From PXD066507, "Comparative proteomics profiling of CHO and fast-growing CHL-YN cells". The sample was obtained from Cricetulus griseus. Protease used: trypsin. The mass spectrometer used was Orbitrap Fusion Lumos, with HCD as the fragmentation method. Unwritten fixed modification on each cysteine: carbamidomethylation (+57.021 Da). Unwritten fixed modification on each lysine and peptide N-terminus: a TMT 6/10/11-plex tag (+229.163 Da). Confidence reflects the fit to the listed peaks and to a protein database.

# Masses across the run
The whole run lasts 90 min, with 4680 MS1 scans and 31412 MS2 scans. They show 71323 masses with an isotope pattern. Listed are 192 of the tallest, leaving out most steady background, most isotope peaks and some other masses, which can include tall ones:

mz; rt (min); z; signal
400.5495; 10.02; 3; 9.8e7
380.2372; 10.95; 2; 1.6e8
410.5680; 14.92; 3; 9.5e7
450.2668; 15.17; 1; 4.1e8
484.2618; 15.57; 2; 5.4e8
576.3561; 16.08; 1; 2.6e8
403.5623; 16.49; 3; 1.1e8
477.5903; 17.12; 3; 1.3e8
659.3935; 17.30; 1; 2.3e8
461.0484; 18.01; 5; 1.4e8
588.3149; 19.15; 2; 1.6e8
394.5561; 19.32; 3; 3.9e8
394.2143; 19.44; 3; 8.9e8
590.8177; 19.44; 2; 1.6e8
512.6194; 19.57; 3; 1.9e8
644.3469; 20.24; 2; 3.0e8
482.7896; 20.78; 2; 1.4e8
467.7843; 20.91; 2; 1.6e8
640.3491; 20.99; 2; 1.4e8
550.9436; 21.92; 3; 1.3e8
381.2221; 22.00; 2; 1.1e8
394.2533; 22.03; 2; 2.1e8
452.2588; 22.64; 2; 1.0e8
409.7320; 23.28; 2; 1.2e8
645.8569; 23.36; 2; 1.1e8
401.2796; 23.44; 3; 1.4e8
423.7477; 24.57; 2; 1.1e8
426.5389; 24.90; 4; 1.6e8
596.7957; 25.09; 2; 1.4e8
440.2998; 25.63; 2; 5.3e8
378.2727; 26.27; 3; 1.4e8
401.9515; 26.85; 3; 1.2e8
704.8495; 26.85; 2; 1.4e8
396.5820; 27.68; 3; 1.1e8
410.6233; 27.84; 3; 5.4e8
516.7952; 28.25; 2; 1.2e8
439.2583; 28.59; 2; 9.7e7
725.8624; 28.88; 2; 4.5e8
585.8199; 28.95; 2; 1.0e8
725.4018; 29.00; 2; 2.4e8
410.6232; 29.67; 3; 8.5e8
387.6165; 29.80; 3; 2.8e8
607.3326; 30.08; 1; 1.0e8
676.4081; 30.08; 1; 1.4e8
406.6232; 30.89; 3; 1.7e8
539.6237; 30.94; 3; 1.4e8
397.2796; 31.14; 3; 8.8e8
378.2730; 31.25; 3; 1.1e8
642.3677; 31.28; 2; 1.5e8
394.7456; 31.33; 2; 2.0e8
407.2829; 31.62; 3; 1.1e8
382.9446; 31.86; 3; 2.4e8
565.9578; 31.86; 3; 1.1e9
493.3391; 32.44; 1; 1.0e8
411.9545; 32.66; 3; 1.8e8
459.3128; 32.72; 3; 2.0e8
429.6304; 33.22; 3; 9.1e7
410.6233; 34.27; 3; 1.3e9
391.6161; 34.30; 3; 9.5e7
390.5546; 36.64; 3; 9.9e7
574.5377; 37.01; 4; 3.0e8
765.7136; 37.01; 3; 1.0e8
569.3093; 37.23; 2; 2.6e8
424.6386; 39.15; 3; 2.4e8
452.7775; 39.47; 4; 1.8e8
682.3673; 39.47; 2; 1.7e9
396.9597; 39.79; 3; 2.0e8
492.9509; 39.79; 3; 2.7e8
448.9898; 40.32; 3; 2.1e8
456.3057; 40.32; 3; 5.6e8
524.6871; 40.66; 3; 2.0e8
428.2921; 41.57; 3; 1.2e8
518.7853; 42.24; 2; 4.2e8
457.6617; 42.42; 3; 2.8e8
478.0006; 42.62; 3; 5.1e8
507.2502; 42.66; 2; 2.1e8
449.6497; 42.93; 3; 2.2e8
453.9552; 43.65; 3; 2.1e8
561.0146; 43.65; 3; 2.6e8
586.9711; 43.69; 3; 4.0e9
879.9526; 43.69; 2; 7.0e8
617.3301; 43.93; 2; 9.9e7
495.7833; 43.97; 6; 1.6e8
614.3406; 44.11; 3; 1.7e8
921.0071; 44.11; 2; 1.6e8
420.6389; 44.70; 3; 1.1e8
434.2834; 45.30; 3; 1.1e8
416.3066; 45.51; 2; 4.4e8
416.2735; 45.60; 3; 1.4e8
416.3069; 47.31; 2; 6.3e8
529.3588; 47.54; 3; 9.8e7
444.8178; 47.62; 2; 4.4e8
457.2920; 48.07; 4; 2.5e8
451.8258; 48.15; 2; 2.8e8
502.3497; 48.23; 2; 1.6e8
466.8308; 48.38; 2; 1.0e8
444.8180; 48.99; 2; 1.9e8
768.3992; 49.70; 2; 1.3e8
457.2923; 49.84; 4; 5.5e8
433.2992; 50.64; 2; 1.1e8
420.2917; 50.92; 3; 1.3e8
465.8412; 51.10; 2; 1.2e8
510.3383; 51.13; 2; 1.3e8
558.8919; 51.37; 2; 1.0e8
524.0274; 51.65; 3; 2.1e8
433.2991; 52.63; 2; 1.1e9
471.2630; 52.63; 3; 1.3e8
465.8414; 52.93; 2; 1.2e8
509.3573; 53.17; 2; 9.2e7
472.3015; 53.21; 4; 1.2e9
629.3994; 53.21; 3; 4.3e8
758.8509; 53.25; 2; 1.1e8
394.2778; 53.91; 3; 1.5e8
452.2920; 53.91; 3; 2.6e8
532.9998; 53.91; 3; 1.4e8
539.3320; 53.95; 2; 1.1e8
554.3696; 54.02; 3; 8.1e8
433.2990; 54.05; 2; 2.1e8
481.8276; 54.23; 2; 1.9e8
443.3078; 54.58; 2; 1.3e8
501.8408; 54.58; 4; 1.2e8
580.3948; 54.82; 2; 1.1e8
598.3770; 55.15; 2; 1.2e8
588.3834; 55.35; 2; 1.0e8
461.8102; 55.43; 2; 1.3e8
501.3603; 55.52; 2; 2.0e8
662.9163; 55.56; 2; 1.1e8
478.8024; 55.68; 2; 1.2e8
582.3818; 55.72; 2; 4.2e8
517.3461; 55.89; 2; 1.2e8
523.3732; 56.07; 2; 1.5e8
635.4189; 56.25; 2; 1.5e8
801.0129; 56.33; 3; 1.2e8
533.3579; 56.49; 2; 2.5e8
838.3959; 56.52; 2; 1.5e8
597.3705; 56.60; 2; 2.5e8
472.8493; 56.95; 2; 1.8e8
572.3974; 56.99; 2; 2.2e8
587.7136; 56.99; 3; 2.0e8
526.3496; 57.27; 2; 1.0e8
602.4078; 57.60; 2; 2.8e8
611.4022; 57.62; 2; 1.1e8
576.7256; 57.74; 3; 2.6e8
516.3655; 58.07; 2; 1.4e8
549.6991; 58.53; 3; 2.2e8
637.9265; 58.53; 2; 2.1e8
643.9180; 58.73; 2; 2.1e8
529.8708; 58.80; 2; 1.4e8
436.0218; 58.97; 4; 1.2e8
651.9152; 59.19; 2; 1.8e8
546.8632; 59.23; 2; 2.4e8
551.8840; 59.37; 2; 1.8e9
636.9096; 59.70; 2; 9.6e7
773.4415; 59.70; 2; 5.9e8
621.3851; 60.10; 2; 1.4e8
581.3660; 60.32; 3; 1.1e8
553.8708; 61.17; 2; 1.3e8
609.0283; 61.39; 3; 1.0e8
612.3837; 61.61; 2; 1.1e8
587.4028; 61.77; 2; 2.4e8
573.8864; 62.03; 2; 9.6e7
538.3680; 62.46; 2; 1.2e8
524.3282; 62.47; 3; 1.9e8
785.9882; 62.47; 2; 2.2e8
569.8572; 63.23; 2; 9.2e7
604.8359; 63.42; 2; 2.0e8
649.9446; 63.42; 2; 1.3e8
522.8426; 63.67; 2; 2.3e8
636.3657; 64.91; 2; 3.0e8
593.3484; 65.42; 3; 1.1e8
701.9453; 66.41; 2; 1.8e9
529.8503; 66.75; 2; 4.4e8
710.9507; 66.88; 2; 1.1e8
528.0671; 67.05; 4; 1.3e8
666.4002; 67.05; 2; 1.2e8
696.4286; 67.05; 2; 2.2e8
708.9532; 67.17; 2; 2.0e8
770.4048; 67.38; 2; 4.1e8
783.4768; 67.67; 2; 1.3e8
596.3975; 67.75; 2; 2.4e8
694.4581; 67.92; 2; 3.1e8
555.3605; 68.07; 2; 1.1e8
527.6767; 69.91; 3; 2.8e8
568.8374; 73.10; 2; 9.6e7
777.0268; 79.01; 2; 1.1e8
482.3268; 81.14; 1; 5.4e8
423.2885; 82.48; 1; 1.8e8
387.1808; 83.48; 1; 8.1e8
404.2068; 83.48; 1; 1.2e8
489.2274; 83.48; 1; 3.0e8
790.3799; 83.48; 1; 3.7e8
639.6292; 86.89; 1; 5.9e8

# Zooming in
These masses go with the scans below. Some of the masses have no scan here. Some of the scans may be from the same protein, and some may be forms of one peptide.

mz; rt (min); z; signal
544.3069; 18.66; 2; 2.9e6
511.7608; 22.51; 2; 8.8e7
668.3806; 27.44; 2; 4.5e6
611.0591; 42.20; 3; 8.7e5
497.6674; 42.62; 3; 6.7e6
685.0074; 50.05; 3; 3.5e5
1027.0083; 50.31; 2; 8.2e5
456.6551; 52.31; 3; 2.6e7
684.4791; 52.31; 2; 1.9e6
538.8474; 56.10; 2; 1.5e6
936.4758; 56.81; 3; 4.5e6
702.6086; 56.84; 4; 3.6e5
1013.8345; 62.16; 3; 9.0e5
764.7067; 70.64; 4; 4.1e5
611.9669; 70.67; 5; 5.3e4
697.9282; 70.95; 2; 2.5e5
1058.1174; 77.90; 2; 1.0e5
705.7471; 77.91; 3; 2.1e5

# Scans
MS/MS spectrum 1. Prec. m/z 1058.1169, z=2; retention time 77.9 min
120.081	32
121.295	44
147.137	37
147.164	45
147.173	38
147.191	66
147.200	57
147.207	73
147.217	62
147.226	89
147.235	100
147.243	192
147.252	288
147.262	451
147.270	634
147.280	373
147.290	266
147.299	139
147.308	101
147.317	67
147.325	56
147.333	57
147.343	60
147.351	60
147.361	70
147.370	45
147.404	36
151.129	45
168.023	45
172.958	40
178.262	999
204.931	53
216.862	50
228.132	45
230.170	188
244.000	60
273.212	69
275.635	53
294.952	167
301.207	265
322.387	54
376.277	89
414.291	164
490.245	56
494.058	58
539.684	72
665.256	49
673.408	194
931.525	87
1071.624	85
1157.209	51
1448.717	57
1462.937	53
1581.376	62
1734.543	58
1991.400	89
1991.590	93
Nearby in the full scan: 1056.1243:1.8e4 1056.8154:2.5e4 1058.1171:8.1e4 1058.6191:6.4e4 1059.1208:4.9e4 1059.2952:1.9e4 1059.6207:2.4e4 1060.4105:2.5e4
Proposed peptide: ALPSFWIPSLTPEAK (probable)
From: Nitric oxide synthase-interacting protein (Nosip, G3ILN4)
Peak annotations: b1 (301.207), y4 (673.408), whole tag (230.170), b2 (414.291), y1 (376.277), b6 (931.525), y8 (1071.624), a1 (273.212), immonium F (120.081)

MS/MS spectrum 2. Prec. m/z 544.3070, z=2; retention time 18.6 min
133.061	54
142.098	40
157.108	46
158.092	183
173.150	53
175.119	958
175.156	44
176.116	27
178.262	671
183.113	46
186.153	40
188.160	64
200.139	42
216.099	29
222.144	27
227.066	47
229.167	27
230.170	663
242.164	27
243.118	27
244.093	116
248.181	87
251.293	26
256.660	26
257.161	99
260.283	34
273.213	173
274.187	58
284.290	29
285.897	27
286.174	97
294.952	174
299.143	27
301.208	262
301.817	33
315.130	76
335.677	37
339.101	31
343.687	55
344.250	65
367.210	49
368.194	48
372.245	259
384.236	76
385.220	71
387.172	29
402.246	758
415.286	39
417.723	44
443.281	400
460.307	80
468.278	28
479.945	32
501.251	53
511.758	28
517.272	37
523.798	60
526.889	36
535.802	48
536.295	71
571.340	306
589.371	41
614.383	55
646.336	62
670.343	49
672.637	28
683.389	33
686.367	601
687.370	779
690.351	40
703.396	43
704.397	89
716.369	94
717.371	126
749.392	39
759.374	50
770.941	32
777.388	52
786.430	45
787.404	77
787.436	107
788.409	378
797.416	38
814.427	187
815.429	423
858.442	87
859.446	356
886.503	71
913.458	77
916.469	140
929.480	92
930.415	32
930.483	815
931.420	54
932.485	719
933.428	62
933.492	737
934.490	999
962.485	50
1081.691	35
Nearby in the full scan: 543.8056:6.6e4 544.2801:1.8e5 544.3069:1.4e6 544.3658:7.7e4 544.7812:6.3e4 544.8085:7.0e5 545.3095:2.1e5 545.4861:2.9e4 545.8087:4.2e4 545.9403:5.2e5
Proposed peptide: AAAQDQVR (confident)
From: Nitric oxide synthase-interacting protein (Nosip, G3ILN4)
Peak annotations: y1 (175.119), y3 (402.246), whole tag (230.170), b5 (686.367), b3 (443.281), b4 (571.340), b1 (301.208), b2 (372.245), b6 (814.427), y1-NH3 (158.092), a1 (273.213), y2-NH3 (257.161), y6 (716.369), y7 (787.404), internal AQD (315.130), y3-H2O (384.236), y3-NH3 (385.220), a2 (344.250), y2 (274.187), y1-H2O (157.108), a6 (786.430), a3 (415.286), y4 (517.272)

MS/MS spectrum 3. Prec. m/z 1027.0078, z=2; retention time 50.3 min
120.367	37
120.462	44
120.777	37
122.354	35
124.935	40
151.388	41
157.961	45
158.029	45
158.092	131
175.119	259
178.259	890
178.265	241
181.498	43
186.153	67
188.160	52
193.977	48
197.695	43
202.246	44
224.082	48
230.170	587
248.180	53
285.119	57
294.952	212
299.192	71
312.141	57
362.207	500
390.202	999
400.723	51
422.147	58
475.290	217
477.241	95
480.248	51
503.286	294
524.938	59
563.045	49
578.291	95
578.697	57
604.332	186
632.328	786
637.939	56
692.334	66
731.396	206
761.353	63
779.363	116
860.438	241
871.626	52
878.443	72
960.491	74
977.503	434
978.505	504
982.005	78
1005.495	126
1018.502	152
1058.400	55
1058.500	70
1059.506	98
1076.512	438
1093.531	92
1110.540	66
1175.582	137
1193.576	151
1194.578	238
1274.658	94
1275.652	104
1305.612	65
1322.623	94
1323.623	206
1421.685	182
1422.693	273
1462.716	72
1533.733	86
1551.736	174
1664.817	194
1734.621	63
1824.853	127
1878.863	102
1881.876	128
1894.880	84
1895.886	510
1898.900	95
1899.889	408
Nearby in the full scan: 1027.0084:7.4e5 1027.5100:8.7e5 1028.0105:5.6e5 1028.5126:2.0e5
Proposed peptide: CIEVETDVVSNTSGSAR (confident)
From: Exosome component 7 (H671_4g13215, A0A061I7R7)
Peak annotations: b1 (390.202), b3 (632.328), whole tag (230.170), y10+i (978.505), a1 (362.207), b7 (1076.512), y10 (977.503), b2 (503.286), y14+i (1422.693), y1 (175.119), b5 (860.438), a2 (475.290), b4 (731.396), a3 (604.332), y14 (1421.685), prec-NH3(2+) (1018.502), y12 (1193.576), b8 (1175.582), y1-NH3 (158.092), y8 (779.363), b9+i (1275.652), y6 (578.291), y5 (477.241), y13 (1322.623), b9 (1274.658), b7-H2O (1058.500), y7 (692.334), y8-H2O (761.353), y10-H2O(2+) (480.248)

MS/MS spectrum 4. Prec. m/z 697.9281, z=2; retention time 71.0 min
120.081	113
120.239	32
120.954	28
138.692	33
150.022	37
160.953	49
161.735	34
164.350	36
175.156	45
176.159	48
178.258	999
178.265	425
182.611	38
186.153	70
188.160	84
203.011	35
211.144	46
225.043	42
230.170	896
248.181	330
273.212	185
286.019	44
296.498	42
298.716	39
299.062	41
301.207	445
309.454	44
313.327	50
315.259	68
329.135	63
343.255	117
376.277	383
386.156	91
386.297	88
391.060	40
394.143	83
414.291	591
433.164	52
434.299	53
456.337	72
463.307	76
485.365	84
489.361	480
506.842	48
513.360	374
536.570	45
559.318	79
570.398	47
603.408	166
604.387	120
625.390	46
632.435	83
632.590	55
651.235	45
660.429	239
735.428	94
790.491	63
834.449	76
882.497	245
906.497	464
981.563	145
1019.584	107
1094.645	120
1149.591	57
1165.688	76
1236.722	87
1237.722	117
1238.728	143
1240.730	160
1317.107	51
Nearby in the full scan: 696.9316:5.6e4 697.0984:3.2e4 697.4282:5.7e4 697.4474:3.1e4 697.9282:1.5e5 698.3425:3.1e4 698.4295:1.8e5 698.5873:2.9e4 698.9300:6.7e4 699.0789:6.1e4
Proposed peptide: AIVFMDLK (likely); or ALVFMDIK (unlikely)
From: Vacuolar protein sorting-associated protein 13A isoform X4 (Vps13a, A0A9J7FLN3)
Peak annotations, taking the likeliest candidate: whole tag (230.170), b2 (414.291), y2 (489.361), b6 (906.497), b1 (301.207), y1 (376.277), b3 (513.360), y5 (882.497), b4 (660.429), a1 (273.212), y6 (981.563), y7 (1094.645), y3 (604.387), immonium F (120.081), b7 (1019.584), y4 (735.428), a2 (386.297), a3 (485.365), a4 (632.435), internal FMD (394.143)

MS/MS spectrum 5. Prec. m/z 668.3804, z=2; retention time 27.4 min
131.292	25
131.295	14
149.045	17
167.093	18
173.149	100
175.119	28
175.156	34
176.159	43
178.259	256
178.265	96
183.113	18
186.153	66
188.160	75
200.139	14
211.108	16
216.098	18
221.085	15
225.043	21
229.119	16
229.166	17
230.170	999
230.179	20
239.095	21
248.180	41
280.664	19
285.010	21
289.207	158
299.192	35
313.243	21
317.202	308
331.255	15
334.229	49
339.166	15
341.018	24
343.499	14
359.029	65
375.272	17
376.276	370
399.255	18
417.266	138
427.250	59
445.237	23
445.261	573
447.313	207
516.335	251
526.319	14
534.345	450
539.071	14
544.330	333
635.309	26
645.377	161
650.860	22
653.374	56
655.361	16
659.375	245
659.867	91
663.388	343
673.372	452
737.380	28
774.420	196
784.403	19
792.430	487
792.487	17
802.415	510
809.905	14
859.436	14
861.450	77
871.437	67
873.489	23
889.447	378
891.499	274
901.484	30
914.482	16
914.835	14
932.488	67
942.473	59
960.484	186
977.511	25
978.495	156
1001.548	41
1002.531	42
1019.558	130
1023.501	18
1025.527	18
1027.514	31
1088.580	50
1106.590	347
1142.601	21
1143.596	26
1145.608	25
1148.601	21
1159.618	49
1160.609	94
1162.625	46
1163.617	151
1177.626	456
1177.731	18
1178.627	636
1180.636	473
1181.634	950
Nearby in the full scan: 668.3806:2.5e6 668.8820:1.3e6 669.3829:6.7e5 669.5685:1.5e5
Proposed peptide: SQVEESAK (confident)
From: Sarcolemmal membrane-associated protein (Slmap, A0A8C2N259)
Peak annotations: whole tag (230.170), b2 (445.261), b5 (802.415), y5 (792.430), b4 (673.372), y3 (534.345), b6 (889.447), y1 (376.276), y4 (663.388), b3 (544.330), b1 (317.202), y6 (891.499), a3 (516.335), prec-H2O(2+) (659.375), y2 (447.313), y5-H2O (774.420), b7 (960.484), y4-H2O (645.377), a1 (289.207), a2 (417.266), y7 (1019.558), prec-NH3(2+) (659.867), a6 (861.450), b6-H2O (871.437), a7 (932.488), b7-H2O (942.473), b2-H2O (427.250), y7-NH3 (1002.531), y7-H2O (1001.548), y6-H2O (873.489), b5-H2O (784.403), b4-H2O (655.361), internal VE (229.119), internal VE-H2O (211.108), b3-H2O (526.319)

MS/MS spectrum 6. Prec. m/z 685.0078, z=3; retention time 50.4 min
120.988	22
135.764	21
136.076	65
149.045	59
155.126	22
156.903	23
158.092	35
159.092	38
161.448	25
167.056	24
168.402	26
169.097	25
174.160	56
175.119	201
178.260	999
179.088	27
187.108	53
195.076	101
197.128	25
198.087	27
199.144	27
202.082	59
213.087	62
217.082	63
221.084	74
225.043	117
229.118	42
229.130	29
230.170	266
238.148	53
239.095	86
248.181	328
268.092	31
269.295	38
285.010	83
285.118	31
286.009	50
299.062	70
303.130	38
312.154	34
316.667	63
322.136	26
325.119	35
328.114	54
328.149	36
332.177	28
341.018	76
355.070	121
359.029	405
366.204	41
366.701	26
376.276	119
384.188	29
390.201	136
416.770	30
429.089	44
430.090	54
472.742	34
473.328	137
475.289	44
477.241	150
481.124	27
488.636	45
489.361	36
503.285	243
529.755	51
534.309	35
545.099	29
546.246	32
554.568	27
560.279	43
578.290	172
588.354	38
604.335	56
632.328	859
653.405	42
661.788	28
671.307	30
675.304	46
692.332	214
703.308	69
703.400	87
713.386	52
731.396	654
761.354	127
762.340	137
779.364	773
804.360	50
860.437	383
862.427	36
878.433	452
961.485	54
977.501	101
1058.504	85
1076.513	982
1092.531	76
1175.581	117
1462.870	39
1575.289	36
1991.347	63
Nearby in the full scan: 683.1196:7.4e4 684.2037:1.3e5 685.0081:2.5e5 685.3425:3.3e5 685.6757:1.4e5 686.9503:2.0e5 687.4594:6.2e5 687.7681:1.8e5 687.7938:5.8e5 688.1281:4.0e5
Same neutral mass as scan 3, in a different charge state and at about the same time. Shared peaks include scan 3's b7, b8, y1, y5, y6, y7, y8 and y10.
Proposed peptide: CIEVETDVVSNTSGSAR (confident)
From: Exosome component 7 (H671_4g13215, A0A061I7R7)
Peak annotations: b7 (1076.513), b3 (632.328), y8 (779.364), b4 (731.396), y9 (878.433), b5 (860.437), whole tag (230.170), b2 (503.285), y7 (692.332), y1 (175.119), y6 (578.290), y5 (477.241), y8-NH3 (762.340), b1 (390.201), y8-H2O (761.354), b8 (1175.581), y10 (977.501), a4 (703.400), b7-H2O (1058.504), y11 (1092.531), internal TD (217.082), internal SN (202.082), a3 (604.335), b6 (961.485), internal VS (187.108), b4-H2O (713.386), y7-NH3 (675.304), a2 (475.289), y6-H2O (560.279), internal EV (229.118), internal SNT (303.130), y1-NH3 (158.092), internal SNT-H2O (285.118), y2-NH3 (229.130), internal VV (199.144), internal VS-H2O (169.097)

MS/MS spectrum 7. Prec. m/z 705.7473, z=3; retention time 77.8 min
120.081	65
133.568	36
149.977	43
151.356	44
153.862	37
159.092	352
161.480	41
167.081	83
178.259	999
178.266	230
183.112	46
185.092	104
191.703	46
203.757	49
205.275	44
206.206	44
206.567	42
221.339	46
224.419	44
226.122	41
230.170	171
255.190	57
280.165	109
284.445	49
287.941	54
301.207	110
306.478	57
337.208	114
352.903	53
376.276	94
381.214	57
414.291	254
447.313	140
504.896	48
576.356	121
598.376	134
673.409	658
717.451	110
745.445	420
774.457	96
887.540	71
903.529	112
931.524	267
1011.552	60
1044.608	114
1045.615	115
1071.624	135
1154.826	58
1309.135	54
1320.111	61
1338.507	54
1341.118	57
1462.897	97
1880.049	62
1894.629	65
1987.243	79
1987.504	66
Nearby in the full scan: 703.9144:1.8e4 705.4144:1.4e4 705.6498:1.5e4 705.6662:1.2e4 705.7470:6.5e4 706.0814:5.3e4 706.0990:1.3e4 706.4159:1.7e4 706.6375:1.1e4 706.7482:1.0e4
Same neutral mass as scan 1, in a different charge state and at about the same time. Recurring here: that scan's b1, b2, b6, y1, y4 and y8.
Proposed peptide: ALPSFWIPSLTPEAK (confident)
From: Nitric oxide synthase-interacting protein (Nosip, G3ILN4)
Peak annotations: y4 (673.409), b5 (745.445), immonium W (159.092), b6 (931.524), b2 (414.291), whole tag (230.170), y2 (447.313), y8 (1071.624), b4 (598.376), y3 (576.356), b7+i (1045.615), b7 (1044.608), y4(2+) (337.208), a6 (903.529), b1 (301.207), a5 (717.451), y3-NH3(2+) (280.165), internal PS (185.092), y5 (774.457), y1 (376.276), internal PS-H2O (167.081), y6 (887.540), immonium F (120.081)

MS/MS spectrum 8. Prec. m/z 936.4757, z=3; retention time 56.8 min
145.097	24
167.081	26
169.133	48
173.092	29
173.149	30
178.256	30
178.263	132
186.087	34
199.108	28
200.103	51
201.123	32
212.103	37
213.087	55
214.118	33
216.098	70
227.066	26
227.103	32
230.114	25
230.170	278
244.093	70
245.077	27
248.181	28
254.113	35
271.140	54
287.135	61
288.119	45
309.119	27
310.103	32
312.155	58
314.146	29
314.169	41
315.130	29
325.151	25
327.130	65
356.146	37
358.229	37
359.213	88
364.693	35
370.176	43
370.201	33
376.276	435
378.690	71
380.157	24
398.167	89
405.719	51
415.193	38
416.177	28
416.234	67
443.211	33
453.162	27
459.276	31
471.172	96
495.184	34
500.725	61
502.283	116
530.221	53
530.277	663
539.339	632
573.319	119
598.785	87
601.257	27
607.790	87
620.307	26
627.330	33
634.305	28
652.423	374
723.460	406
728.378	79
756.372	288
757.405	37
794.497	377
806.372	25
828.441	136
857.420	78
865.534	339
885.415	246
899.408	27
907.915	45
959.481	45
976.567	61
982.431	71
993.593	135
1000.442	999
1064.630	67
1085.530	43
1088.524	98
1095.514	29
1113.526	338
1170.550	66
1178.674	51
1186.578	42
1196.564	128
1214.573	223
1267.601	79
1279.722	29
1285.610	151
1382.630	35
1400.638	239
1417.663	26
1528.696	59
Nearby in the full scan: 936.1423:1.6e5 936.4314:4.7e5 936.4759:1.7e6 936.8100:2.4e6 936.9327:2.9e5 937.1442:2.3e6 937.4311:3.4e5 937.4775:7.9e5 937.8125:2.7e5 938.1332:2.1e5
Proposed peptide: EGNPEEDLTADQTNAQAAALYK (confident)
From: Macrophage-capping protein (Capg, A0A8C2LBR7)
Peak annotations: b7 (1000.442), b3 (530.277), y2 (539.339), y1 (376.276), y4 (723.460), y5 (794.497), y3 (652.423), y6 (865.534), b8 (1113.526), b5 (756.372), whole tag (230.170), b6 (885.415), b11 (1400.638), b9 (1214.573), b10 (1285.610), y7 (993.593), b9-H2O (1196.564), a3 (502.283), internal PEED (471.172), internal GNPE (398.167), b1 (359.213), b10-H2O (1267.601), a5 (728.378), a6 (857.420), b7-H2O (982.431), internal DQ (244.093), internal TN (216.098), b2 (416.234), y8 (1064.630), internal TNA (287.135), y7-NH3 (976.567), b12 (1528.696), internal AQA (271.140), y9 (1178.674), internal AQ (200.103), internal TAD (288.119), a8 (1085.530), a9 (1186.578), internal QTNA (415.193), internal NP (212.103), internal PEE (356.146), b11-H2O (1382.630), internal NA (186.087), b4 (627.330), internal AAA (214.118), internal PE (227.103), b8-H2O (1095.514), y10 (1279.722), internal NAQ (314.146), internal ADQ (315.130), internal TA (173.092), internal PE-CO (199.108), internal TADQ (416.177), internal ED (245.077), internal ED-H2O (227.066), internal QT (230.114), internal TA-CO (145.097)

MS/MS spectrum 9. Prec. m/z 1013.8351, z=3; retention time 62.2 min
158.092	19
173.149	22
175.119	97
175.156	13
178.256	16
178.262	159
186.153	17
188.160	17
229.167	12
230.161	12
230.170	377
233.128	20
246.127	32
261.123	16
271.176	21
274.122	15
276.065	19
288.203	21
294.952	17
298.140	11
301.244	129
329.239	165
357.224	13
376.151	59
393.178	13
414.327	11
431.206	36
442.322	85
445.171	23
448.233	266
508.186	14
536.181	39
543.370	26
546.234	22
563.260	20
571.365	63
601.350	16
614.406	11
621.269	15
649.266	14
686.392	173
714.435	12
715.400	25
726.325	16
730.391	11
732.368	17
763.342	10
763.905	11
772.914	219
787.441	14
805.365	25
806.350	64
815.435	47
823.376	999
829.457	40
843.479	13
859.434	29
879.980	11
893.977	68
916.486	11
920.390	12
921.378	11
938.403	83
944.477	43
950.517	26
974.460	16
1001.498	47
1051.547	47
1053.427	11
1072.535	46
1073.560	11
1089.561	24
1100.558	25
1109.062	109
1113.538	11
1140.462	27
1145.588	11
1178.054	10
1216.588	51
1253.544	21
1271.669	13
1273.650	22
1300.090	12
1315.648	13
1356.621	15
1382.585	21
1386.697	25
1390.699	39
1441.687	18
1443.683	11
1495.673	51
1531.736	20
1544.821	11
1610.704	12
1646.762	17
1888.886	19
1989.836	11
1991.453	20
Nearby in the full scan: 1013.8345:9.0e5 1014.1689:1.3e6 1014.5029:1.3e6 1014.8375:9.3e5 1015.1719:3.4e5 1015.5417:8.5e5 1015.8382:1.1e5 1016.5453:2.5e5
Proposed peptide: VLEDEEGAKDIELSDDPYDCIR (confident)
From: Exosome component 7 (H671_4g13215, A0A061I7R7)
Peak annotations: y6 (823.376), whole tag (230.170), y3 (448.233), b10(2+) (772.914), b4 (686.392), b1 (329.239), a1 (301.244), b16(2+) (1109.062), y1 (175.119), b2 (442.322), y7 (938.403), b12(2+) (893.977), y6-NH3 (806.350), b3 (571.365), internal DPY (376.151), y12 (1495.673), b7 (1001.498), b5 (815.435), b15(2+) (1051.547), b8 (1072.535), b6 (944.477), b11(2+) (829.457), internal PYDC (536.181), y3-NH3 (431.206), internal CI-CO (246.127), y9 (1140.462), a3 (543.370), b13(2+) (950.517), y6-H2O (805.365), b16-NH3(2+) (1100.558), b9(2+) (715.400), y4-NH3 (546.234), y10 (1253.544), y2 (288.203), y2-NH3 (271.176), y11 (1382.585), y4 (563.260), internal PY-CO (233.128), internal DC (276.065), y1-NH3 (158.092), y5 (726.325), internal PY (261.123), internal GAKD (601.350), internal CI (274.122), internal PYDCI (649.266), a5 (787.441), y13 (1610.704), y7-H2O (920.390), y7-NH3 (921.378), b10 (1544.821), y8 (1053.427), a2 (414.327), b10-H2O(2+) (763.905), a6 (916.486)

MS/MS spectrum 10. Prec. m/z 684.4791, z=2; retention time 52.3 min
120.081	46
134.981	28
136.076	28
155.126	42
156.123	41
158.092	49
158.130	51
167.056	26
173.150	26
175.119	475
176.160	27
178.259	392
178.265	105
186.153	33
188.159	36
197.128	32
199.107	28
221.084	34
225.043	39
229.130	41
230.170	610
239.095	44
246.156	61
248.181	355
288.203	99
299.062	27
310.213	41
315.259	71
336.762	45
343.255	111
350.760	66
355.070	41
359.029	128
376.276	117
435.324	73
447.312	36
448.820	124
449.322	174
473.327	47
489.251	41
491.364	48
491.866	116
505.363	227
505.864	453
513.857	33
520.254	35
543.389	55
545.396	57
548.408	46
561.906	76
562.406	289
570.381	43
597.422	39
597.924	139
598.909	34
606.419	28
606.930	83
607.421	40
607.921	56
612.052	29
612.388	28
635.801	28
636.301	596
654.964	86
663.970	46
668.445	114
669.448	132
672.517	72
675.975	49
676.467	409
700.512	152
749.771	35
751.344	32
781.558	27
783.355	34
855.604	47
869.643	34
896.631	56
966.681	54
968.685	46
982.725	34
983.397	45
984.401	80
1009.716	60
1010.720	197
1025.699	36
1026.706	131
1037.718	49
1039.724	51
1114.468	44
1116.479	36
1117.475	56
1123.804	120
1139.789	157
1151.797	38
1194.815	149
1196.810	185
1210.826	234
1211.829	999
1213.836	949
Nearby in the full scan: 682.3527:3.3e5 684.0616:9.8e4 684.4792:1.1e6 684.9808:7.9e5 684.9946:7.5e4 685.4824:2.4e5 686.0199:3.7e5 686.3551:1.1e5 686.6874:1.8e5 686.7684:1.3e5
Proposed peptide: LKPVLIAR (probable)
From: Macrophage-capping protein (Capg, A0A8C2LBR7)
Peak annotations: whole tag (230.170), y1 (175.119), b5(2+) (505.363), b2 (700.512), b4(2+) (448.820), y6 (668.445), b1 (343.255), b6(2+) (561.906), a2 (672.517), a1 (315.259), y2 (246.156), b5 (1009.716), b4 (896.631), y1-NH3 (158.092), y2-NH3 (229.130), b7(2+) (597.422), y7 (1025.699)

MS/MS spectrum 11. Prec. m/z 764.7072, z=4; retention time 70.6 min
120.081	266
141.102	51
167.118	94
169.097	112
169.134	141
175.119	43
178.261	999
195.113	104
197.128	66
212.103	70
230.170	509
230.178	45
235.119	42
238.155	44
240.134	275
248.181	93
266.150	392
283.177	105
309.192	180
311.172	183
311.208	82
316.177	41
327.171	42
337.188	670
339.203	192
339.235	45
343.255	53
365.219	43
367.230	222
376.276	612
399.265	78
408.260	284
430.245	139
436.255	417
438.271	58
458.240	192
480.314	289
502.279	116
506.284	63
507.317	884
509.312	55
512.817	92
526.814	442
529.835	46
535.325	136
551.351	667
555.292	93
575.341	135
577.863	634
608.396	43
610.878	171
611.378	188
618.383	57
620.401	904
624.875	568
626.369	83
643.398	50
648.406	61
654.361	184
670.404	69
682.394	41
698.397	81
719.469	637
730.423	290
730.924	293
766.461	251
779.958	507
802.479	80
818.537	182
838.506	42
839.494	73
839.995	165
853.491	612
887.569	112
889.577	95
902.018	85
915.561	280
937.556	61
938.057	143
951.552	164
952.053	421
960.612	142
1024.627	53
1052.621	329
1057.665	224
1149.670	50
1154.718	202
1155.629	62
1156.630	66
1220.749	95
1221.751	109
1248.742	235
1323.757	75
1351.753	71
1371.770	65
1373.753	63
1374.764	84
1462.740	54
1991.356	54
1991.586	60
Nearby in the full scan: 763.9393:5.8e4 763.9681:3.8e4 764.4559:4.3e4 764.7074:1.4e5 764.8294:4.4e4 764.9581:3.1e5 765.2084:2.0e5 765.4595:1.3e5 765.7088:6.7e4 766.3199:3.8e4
Proposed peptide: HLAPPGLHPVPGGVFPVPPAAVVLMK (confident)
From: Cleavage stimulation factor subunit 3 (Cstf3, G3GYX4)
Peak annotations: y3 (620.401), y2 (507.317), internal PPAA (337.188), b3 (551.351), y4 (719.469), y9(2+) (577.863), b15(2+) (853.491), y1 (376.276), b10(2+) (624.875), whole tag (230.170), b14(2+) (779.958), b8(2+) (526.814), internal PPAAV (436.255), internal APP (266.150), b8 (1052.621), b13(2+)+i (730.924), b13(2+) (730.423), b2 (480.314), b7 (915.561), internal PAA (240.134), immonium F (120.081), b10 (1248.742), y8 (1057.665), b1 (367.230), y9 (1154.718), internal PGGVF (458.240), internal PAAV (339.203), internal VPGG (311.172), y5 (818.537), b17(2+) (951.552), y7 (960.612), internal PV-CO (169.134), internal PPAAVV (535.325), b9(2+) (575.341), internal PPGLH (502.279), internal AP (169.097), a7 (887.569), a10+i (1221.751), internal PP (195.113), y6 (889.577), a10 (1220.749), internal PP-CO (167.118), internal PGGVFP (555.292), b16(2+) (902.018), b6 (802.479), internal PGG (212.103), internal PV (197.128), b4 (648.406), internal PAAVV (438.271), a8 (1024.627), internal AP-CO (141.102), b9 (1149.670), a1 (339.235), internal PPGL (365.219), internal HP (235.119)

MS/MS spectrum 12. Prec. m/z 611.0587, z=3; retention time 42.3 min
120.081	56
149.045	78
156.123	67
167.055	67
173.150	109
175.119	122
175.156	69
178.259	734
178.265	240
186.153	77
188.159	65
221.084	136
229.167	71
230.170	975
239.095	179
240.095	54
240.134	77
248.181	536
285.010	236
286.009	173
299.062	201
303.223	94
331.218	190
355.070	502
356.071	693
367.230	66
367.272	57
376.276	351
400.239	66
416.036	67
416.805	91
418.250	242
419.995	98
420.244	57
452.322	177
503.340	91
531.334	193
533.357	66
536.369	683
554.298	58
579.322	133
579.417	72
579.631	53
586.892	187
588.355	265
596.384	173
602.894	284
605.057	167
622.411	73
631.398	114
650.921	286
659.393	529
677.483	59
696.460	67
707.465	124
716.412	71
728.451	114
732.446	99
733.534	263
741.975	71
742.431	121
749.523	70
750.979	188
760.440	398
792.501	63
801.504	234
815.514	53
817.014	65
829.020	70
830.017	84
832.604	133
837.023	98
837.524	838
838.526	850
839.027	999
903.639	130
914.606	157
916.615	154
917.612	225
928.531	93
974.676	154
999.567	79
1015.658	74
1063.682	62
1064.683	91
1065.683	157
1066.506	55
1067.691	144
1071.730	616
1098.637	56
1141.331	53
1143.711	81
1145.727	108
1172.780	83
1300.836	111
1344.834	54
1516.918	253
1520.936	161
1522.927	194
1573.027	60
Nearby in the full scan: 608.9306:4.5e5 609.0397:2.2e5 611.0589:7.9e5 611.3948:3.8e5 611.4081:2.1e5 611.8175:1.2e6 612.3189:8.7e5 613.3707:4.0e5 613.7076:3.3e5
Proposed peptide: TSLGATPAAVKK (confident)
From: Macrophage-capping protein (Capg, A0A8C2LBR7)
Peak annotations: whole tag (230.170), y6(2+) (536.369), y6 (1071.730), b5 (659.393), b6 (760.440), y1 (376.276), y9(2+) (650.921), b4 (588.355), y2 (733.534), b2 (418.250), b3 (531.334), b1 (331.218), y11(2+) (750.979), y7(2+) (586.892), y4(2+) (452.322), prec-H2O(3+) (605.057), y5 (974.676), y3 (832.604), y4 (903.639), y10(2+) (707.465), b6-H2O (742.431), a5 (631.398), b11(2+) (728.451), y9 (1300.836), a6 (732.446), a1 (303.223), b8 (928.531), y3(2+) (416.805), a3 (503.340), y7 (1172.780), b9 (999.567), internal PAA (240.134), y8(2+) (622.411), y11-H2O(2+) (741.975), internal PAAVK (696.460), b2-H2O (400.239), y2(2+) (367.272), b10 (1098.637)

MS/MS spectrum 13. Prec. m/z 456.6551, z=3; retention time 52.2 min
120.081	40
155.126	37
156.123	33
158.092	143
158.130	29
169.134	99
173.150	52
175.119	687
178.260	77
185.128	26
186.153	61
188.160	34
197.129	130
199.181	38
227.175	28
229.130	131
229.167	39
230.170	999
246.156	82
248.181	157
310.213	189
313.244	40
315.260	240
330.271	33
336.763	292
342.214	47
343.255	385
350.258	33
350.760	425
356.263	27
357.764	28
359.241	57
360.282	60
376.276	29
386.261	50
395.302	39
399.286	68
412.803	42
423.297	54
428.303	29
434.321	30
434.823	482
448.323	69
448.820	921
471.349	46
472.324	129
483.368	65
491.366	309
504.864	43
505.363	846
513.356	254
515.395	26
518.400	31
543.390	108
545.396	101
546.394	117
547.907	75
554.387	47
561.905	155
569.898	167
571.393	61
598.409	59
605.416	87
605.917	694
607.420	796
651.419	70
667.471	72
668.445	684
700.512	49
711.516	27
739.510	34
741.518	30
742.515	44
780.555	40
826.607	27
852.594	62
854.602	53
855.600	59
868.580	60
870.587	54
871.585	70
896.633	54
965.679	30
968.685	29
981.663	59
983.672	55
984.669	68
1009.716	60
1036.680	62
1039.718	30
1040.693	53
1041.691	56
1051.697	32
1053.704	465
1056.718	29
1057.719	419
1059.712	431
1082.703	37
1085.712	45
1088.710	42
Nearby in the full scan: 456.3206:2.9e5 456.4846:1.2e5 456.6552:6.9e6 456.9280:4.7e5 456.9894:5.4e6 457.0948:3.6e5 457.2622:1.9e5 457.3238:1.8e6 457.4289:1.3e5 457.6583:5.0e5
The same neutral mass as scan 10, in a different charge state and at about the same time. Recurring here: scan 10's b4, b4(2+), b5, b5(2+), b6(2+), y1, y2 and y6.
Proposed peptide: LKPVLIAR (confident)
From: Macrophage-capping protein (Capg, A0A8C2LBR7)
Peak annotations: whole tag (230.170), b4(2+) (448.820), b5(2+) (505.363), y1 (175.119), y6 (668.445), b2(2+) (350.760), b1 (343.255), y7(2+) (513.356), a1 (315.260), internal PVL (310.213), b6(2+) (561.905), y1-NH3 (158.092), y2-NH3 (229.130), y4 (472.324), y2 (246.156), internal KPVL (667.471), y6-NH3 (651.419), b3(2+) (399.286), y5 (571.393), b5 (1009.716), y3 (359.241), internal PVLI (423.297), b4 (896.633), b2 (700.512), internal KPV (554.387), y3-NH3 (342.214)

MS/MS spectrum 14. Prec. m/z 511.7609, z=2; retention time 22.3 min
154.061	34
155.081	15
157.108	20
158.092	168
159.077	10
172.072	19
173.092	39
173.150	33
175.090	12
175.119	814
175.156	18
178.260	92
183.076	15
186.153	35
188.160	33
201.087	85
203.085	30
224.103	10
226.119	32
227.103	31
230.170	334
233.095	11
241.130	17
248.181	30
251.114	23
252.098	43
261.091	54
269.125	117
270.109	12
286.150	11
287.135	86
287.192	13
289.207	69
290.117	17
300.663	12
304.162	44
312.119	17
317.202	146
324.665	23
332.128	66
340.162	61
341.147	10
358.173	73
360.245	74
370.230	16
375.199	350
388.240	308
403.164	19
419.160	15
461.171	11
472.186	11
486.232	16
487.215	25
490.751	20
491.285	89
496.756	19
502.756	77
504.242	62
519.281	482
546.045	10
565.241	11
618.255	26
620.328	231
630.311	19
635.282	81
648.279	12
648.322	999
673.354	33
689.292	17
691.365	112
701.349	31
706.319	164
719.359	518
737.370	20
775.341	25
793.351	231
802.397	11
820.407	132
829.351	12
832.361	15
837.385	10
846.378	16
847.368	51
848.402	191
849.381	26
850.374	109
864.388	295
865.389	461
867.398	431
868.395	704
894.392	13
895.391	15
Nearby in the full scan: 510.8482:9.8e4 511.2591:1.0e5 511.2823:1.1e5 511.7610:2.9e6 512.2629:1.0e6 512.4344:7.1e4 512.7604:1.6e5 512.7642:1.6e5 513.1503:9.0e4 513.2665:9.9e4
Proposed peptide: SAMEAER (confident)
From: Dolichyl-diphosphooligosaccharide--protein glycosyltransferase subunit 1 (Rpn1, G3HID0)
Peak annotations: b4 (648.322), y1 (175.119), b5 (719.359), b3 (519.281), y3 (375.199), whole tag (230.170), b2 (388.240), a4 (620.328), b6 (848.402), y1-NH3 (158.092), y6 (706.319), b1 (317.202), a6 (820.407), a5 (691.365), a3 (491.285), y2-NH3 (287.135), internal EA (201.087), y5 (635.282), prec-H2O(2+) (502.756), a2 (360.245), y3-NH3 (358.173), a1 (289.207), internal AME (332.128), y4 (504.242), internal ME (261.091), y2 (304.162), internal EA-CO (173.092), b5-H2O (701.349), internal AM (203.085), y5-NH3 (618.255), y4-NH3 (487.215), y1-H2O (157.108), b4-H2O (630.311), internal AMEA (403.164), y6-NH3 (689.292), y4-H2O (486.232), b2-H2O (370.230), internal EA-H2O (183.076), internal AM-CO (175.090), y2-H2O (286.150), internal ME-CO (233.095), internal MEAE (461.171)

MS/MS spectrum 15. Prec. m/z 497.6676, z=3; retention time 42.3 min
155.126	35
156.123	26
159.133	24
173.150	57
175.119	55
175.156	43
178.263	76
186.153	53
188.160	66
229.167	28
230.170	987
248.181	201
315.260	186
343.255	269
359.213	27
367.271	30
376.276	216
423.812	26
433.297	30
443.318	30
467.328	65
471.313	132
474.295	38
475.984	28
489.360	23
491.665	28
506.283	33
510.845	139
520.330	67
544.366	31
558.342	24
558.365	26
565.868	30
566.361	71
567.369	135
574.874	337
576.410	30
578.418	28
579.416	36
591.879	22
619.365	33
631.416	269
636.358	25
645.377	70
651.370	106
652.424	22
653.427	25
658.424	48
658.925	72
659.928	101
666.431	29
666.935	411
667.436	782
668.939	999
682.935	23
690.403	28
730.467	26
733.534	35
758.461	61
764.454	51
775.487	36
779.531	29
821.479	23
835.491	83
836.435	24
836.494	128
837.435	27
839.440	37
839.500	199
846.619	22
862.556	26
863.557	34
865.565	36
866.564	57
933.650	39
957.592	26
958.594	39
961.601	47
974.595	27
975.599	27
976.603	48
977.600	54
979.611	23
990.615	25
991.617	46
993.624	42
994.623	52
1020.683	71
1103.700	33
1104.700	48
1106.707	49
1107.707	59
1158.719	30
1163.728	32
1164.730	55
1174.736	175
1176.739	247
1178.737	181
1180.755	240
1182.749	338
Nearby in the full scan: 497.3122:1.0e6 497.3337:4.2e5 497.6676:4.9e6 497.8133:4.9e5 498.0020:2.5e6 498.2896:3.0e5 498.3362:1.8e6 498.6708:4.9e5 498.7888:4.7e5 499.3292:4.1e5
Proposed peptide: LQSSLKK (confident)
From: Transcription factor BTF3 (Btf3l4, G3GVZ1)
Peak annotations: whole tag (230.170), y6(2+) (574.874), b1 (343.255), y1 (376.276), a1 (315.260), y5(2+) (510.845), b2 (471.313), y5 (1020.683), y6-NH3(2+) (566.361), b4 (645.377), y4(2+) (467.328), b5 (758.461), y4 (933.650), y2 (733.534), y6-H2O(2+) (565.868), a2 (443.318), y2(2+) (367.271), prec-H2O(3+) (491.665), b6(2+) (558.365), y3(2+) (423.812), a5 (730.467), b3 (558.342), y3 (846.619)

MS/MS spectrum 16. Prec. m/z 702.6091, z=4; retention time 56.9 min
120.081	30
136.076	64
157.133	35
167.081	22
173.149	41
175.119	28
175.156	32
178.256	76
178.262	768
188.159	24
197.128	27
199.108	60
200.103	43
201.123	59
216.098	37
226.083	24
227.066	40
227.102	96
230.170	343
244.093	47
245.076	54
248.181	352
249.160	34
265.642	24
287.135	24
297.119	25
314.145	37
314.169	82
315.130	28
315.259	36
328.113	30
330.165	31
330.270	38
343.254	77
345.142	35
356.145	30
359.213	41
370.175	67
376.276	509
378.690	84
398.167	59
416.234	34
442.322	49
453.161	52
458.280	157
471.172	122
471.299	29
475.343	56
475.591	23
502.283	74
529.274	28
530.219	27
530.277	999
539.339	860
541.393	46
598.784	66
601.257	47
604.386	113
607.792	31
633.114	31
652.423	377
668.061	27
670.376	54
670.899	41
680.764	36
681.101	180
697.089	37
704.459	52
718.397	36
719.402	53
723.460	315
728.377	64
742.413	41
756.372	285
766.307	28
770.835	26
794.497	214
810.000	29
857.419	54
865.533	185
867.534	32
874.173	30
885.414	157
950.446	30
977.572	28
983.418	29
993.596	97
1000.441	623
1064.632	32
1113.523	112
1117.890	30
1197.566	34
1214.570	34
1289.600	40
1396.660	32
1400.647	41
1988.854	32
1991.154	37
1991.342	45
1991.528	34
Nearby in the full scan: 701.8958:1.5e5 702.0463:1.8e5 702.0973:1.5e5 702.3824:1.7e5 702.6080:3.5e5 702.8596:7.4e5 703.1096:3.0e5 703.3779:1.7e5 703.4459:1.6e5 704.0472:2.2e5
Same neutral mass as scan 8, at another charge and at about the same time. The peaks in common include that scan's y1, y2, y3, y4, y5, y6, y7 and y8.
Proposed peptide: EGNPEEDLTADQTNAQAAALYK (confident)
From: Macrophage-capping protein (Capg, A0A8C2LBR7)
Peak annotations: b3 (530.277), y2 (539.339), b7 (1000.441), y1 (376.276), y3 (652.423), whole tag (230.170), y4 (723.460), b5 (756.372), y5 (794.497), y6 (865.533), b6 (885.414), internal PEED (471.172), b8 (1113.523), y7 (993.596), internal PE (227.102), a3 (502.283), a5 (728.377), immonium Y (136.076), internal PE-CO (199.108), internal GNPE (398.167), a6 (857.419), internal ED (245.076), internal DQ (244.093), internal AQ (200.103), b1 (359.213), b11 (1400.647), internal ED-H2O (227.066), internal NAQ (314.145), internal TN (216.098), internal DQT (345.142), b2 (416.234), b9 (1214.570), y8 (1064.632), internal DLT (330.165), internal PEE (356.145), b7-NH3 (983.418), internal ADQ (315.130), internal TNA (287.135)

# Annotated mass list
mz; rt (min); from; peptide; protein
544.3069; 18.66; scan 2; AAAQDQVR; Nosip
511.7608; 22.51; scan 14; SAMEAER; Rpn1
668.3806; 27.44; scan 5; SQVEESAK; Slmap
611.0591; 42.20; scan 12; TSLGATPAAVKK; Capg
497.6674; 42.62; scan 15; LQSSLKK; Btf3l4
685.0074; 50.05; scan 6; CIEVETDVVSNTSGSAR; Exosome component 7 (A0A061I7R7)
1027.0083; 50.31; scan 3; CIEVETDVVSNTSGSAR; Exosome component 7 (A0A061I7R7)
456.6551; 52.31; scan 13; LKPVLIAR; Capg
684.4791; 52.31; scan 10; LKPVLIAR; Capg
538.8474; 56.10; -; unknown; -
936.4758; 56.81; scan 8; EGNPEEDLTADQTNAQAAALYK; Capg
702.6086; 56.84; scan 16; EGNPEEDLTADQTNAQAAALYK; Capg
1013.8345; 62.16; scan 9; VLEDEEGAKDIELSDDPYDCIR; Exosome component 7 (A0A061I7R7)
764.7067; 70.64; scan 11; HLAPPGLHPVPGGVFPVPPAAVVLMK; Cstf3
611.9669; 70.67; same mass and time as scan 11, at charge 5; HLAPPGLHPVPGGVFPVPPAAVVLMK; Cstf3
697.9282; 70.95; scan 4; AIVFMDLK (I or L uncertain); Vps13a
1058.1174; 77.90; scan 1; ALPSFWIPSLTPEAK; Nosip
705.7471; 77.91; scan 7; ALPSFWIPSLTPEAK; Nosip

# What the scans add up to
- Scans 1, 2 and 7: 2 peptides of Nitric oxide synthase-interacting protein (Nosip, G3ILN4). These scans cover residues 105-112 and 158-172 of its 301 residues.
- Scans 3, 6 and 9: 2 peptides of Exosome component 7 (H671_4g13215, A0A061I7R7). These scans cover residues 40-56 and 176-197 of its 297 residues.
- Scans 8, 10, 12, 13 and 16: 3 peptides of Macrophage-capping protein (Capg, A0A8C2LBR7). These scans cover residues 29-36, 128-139 and 233-254 of its 349 residues.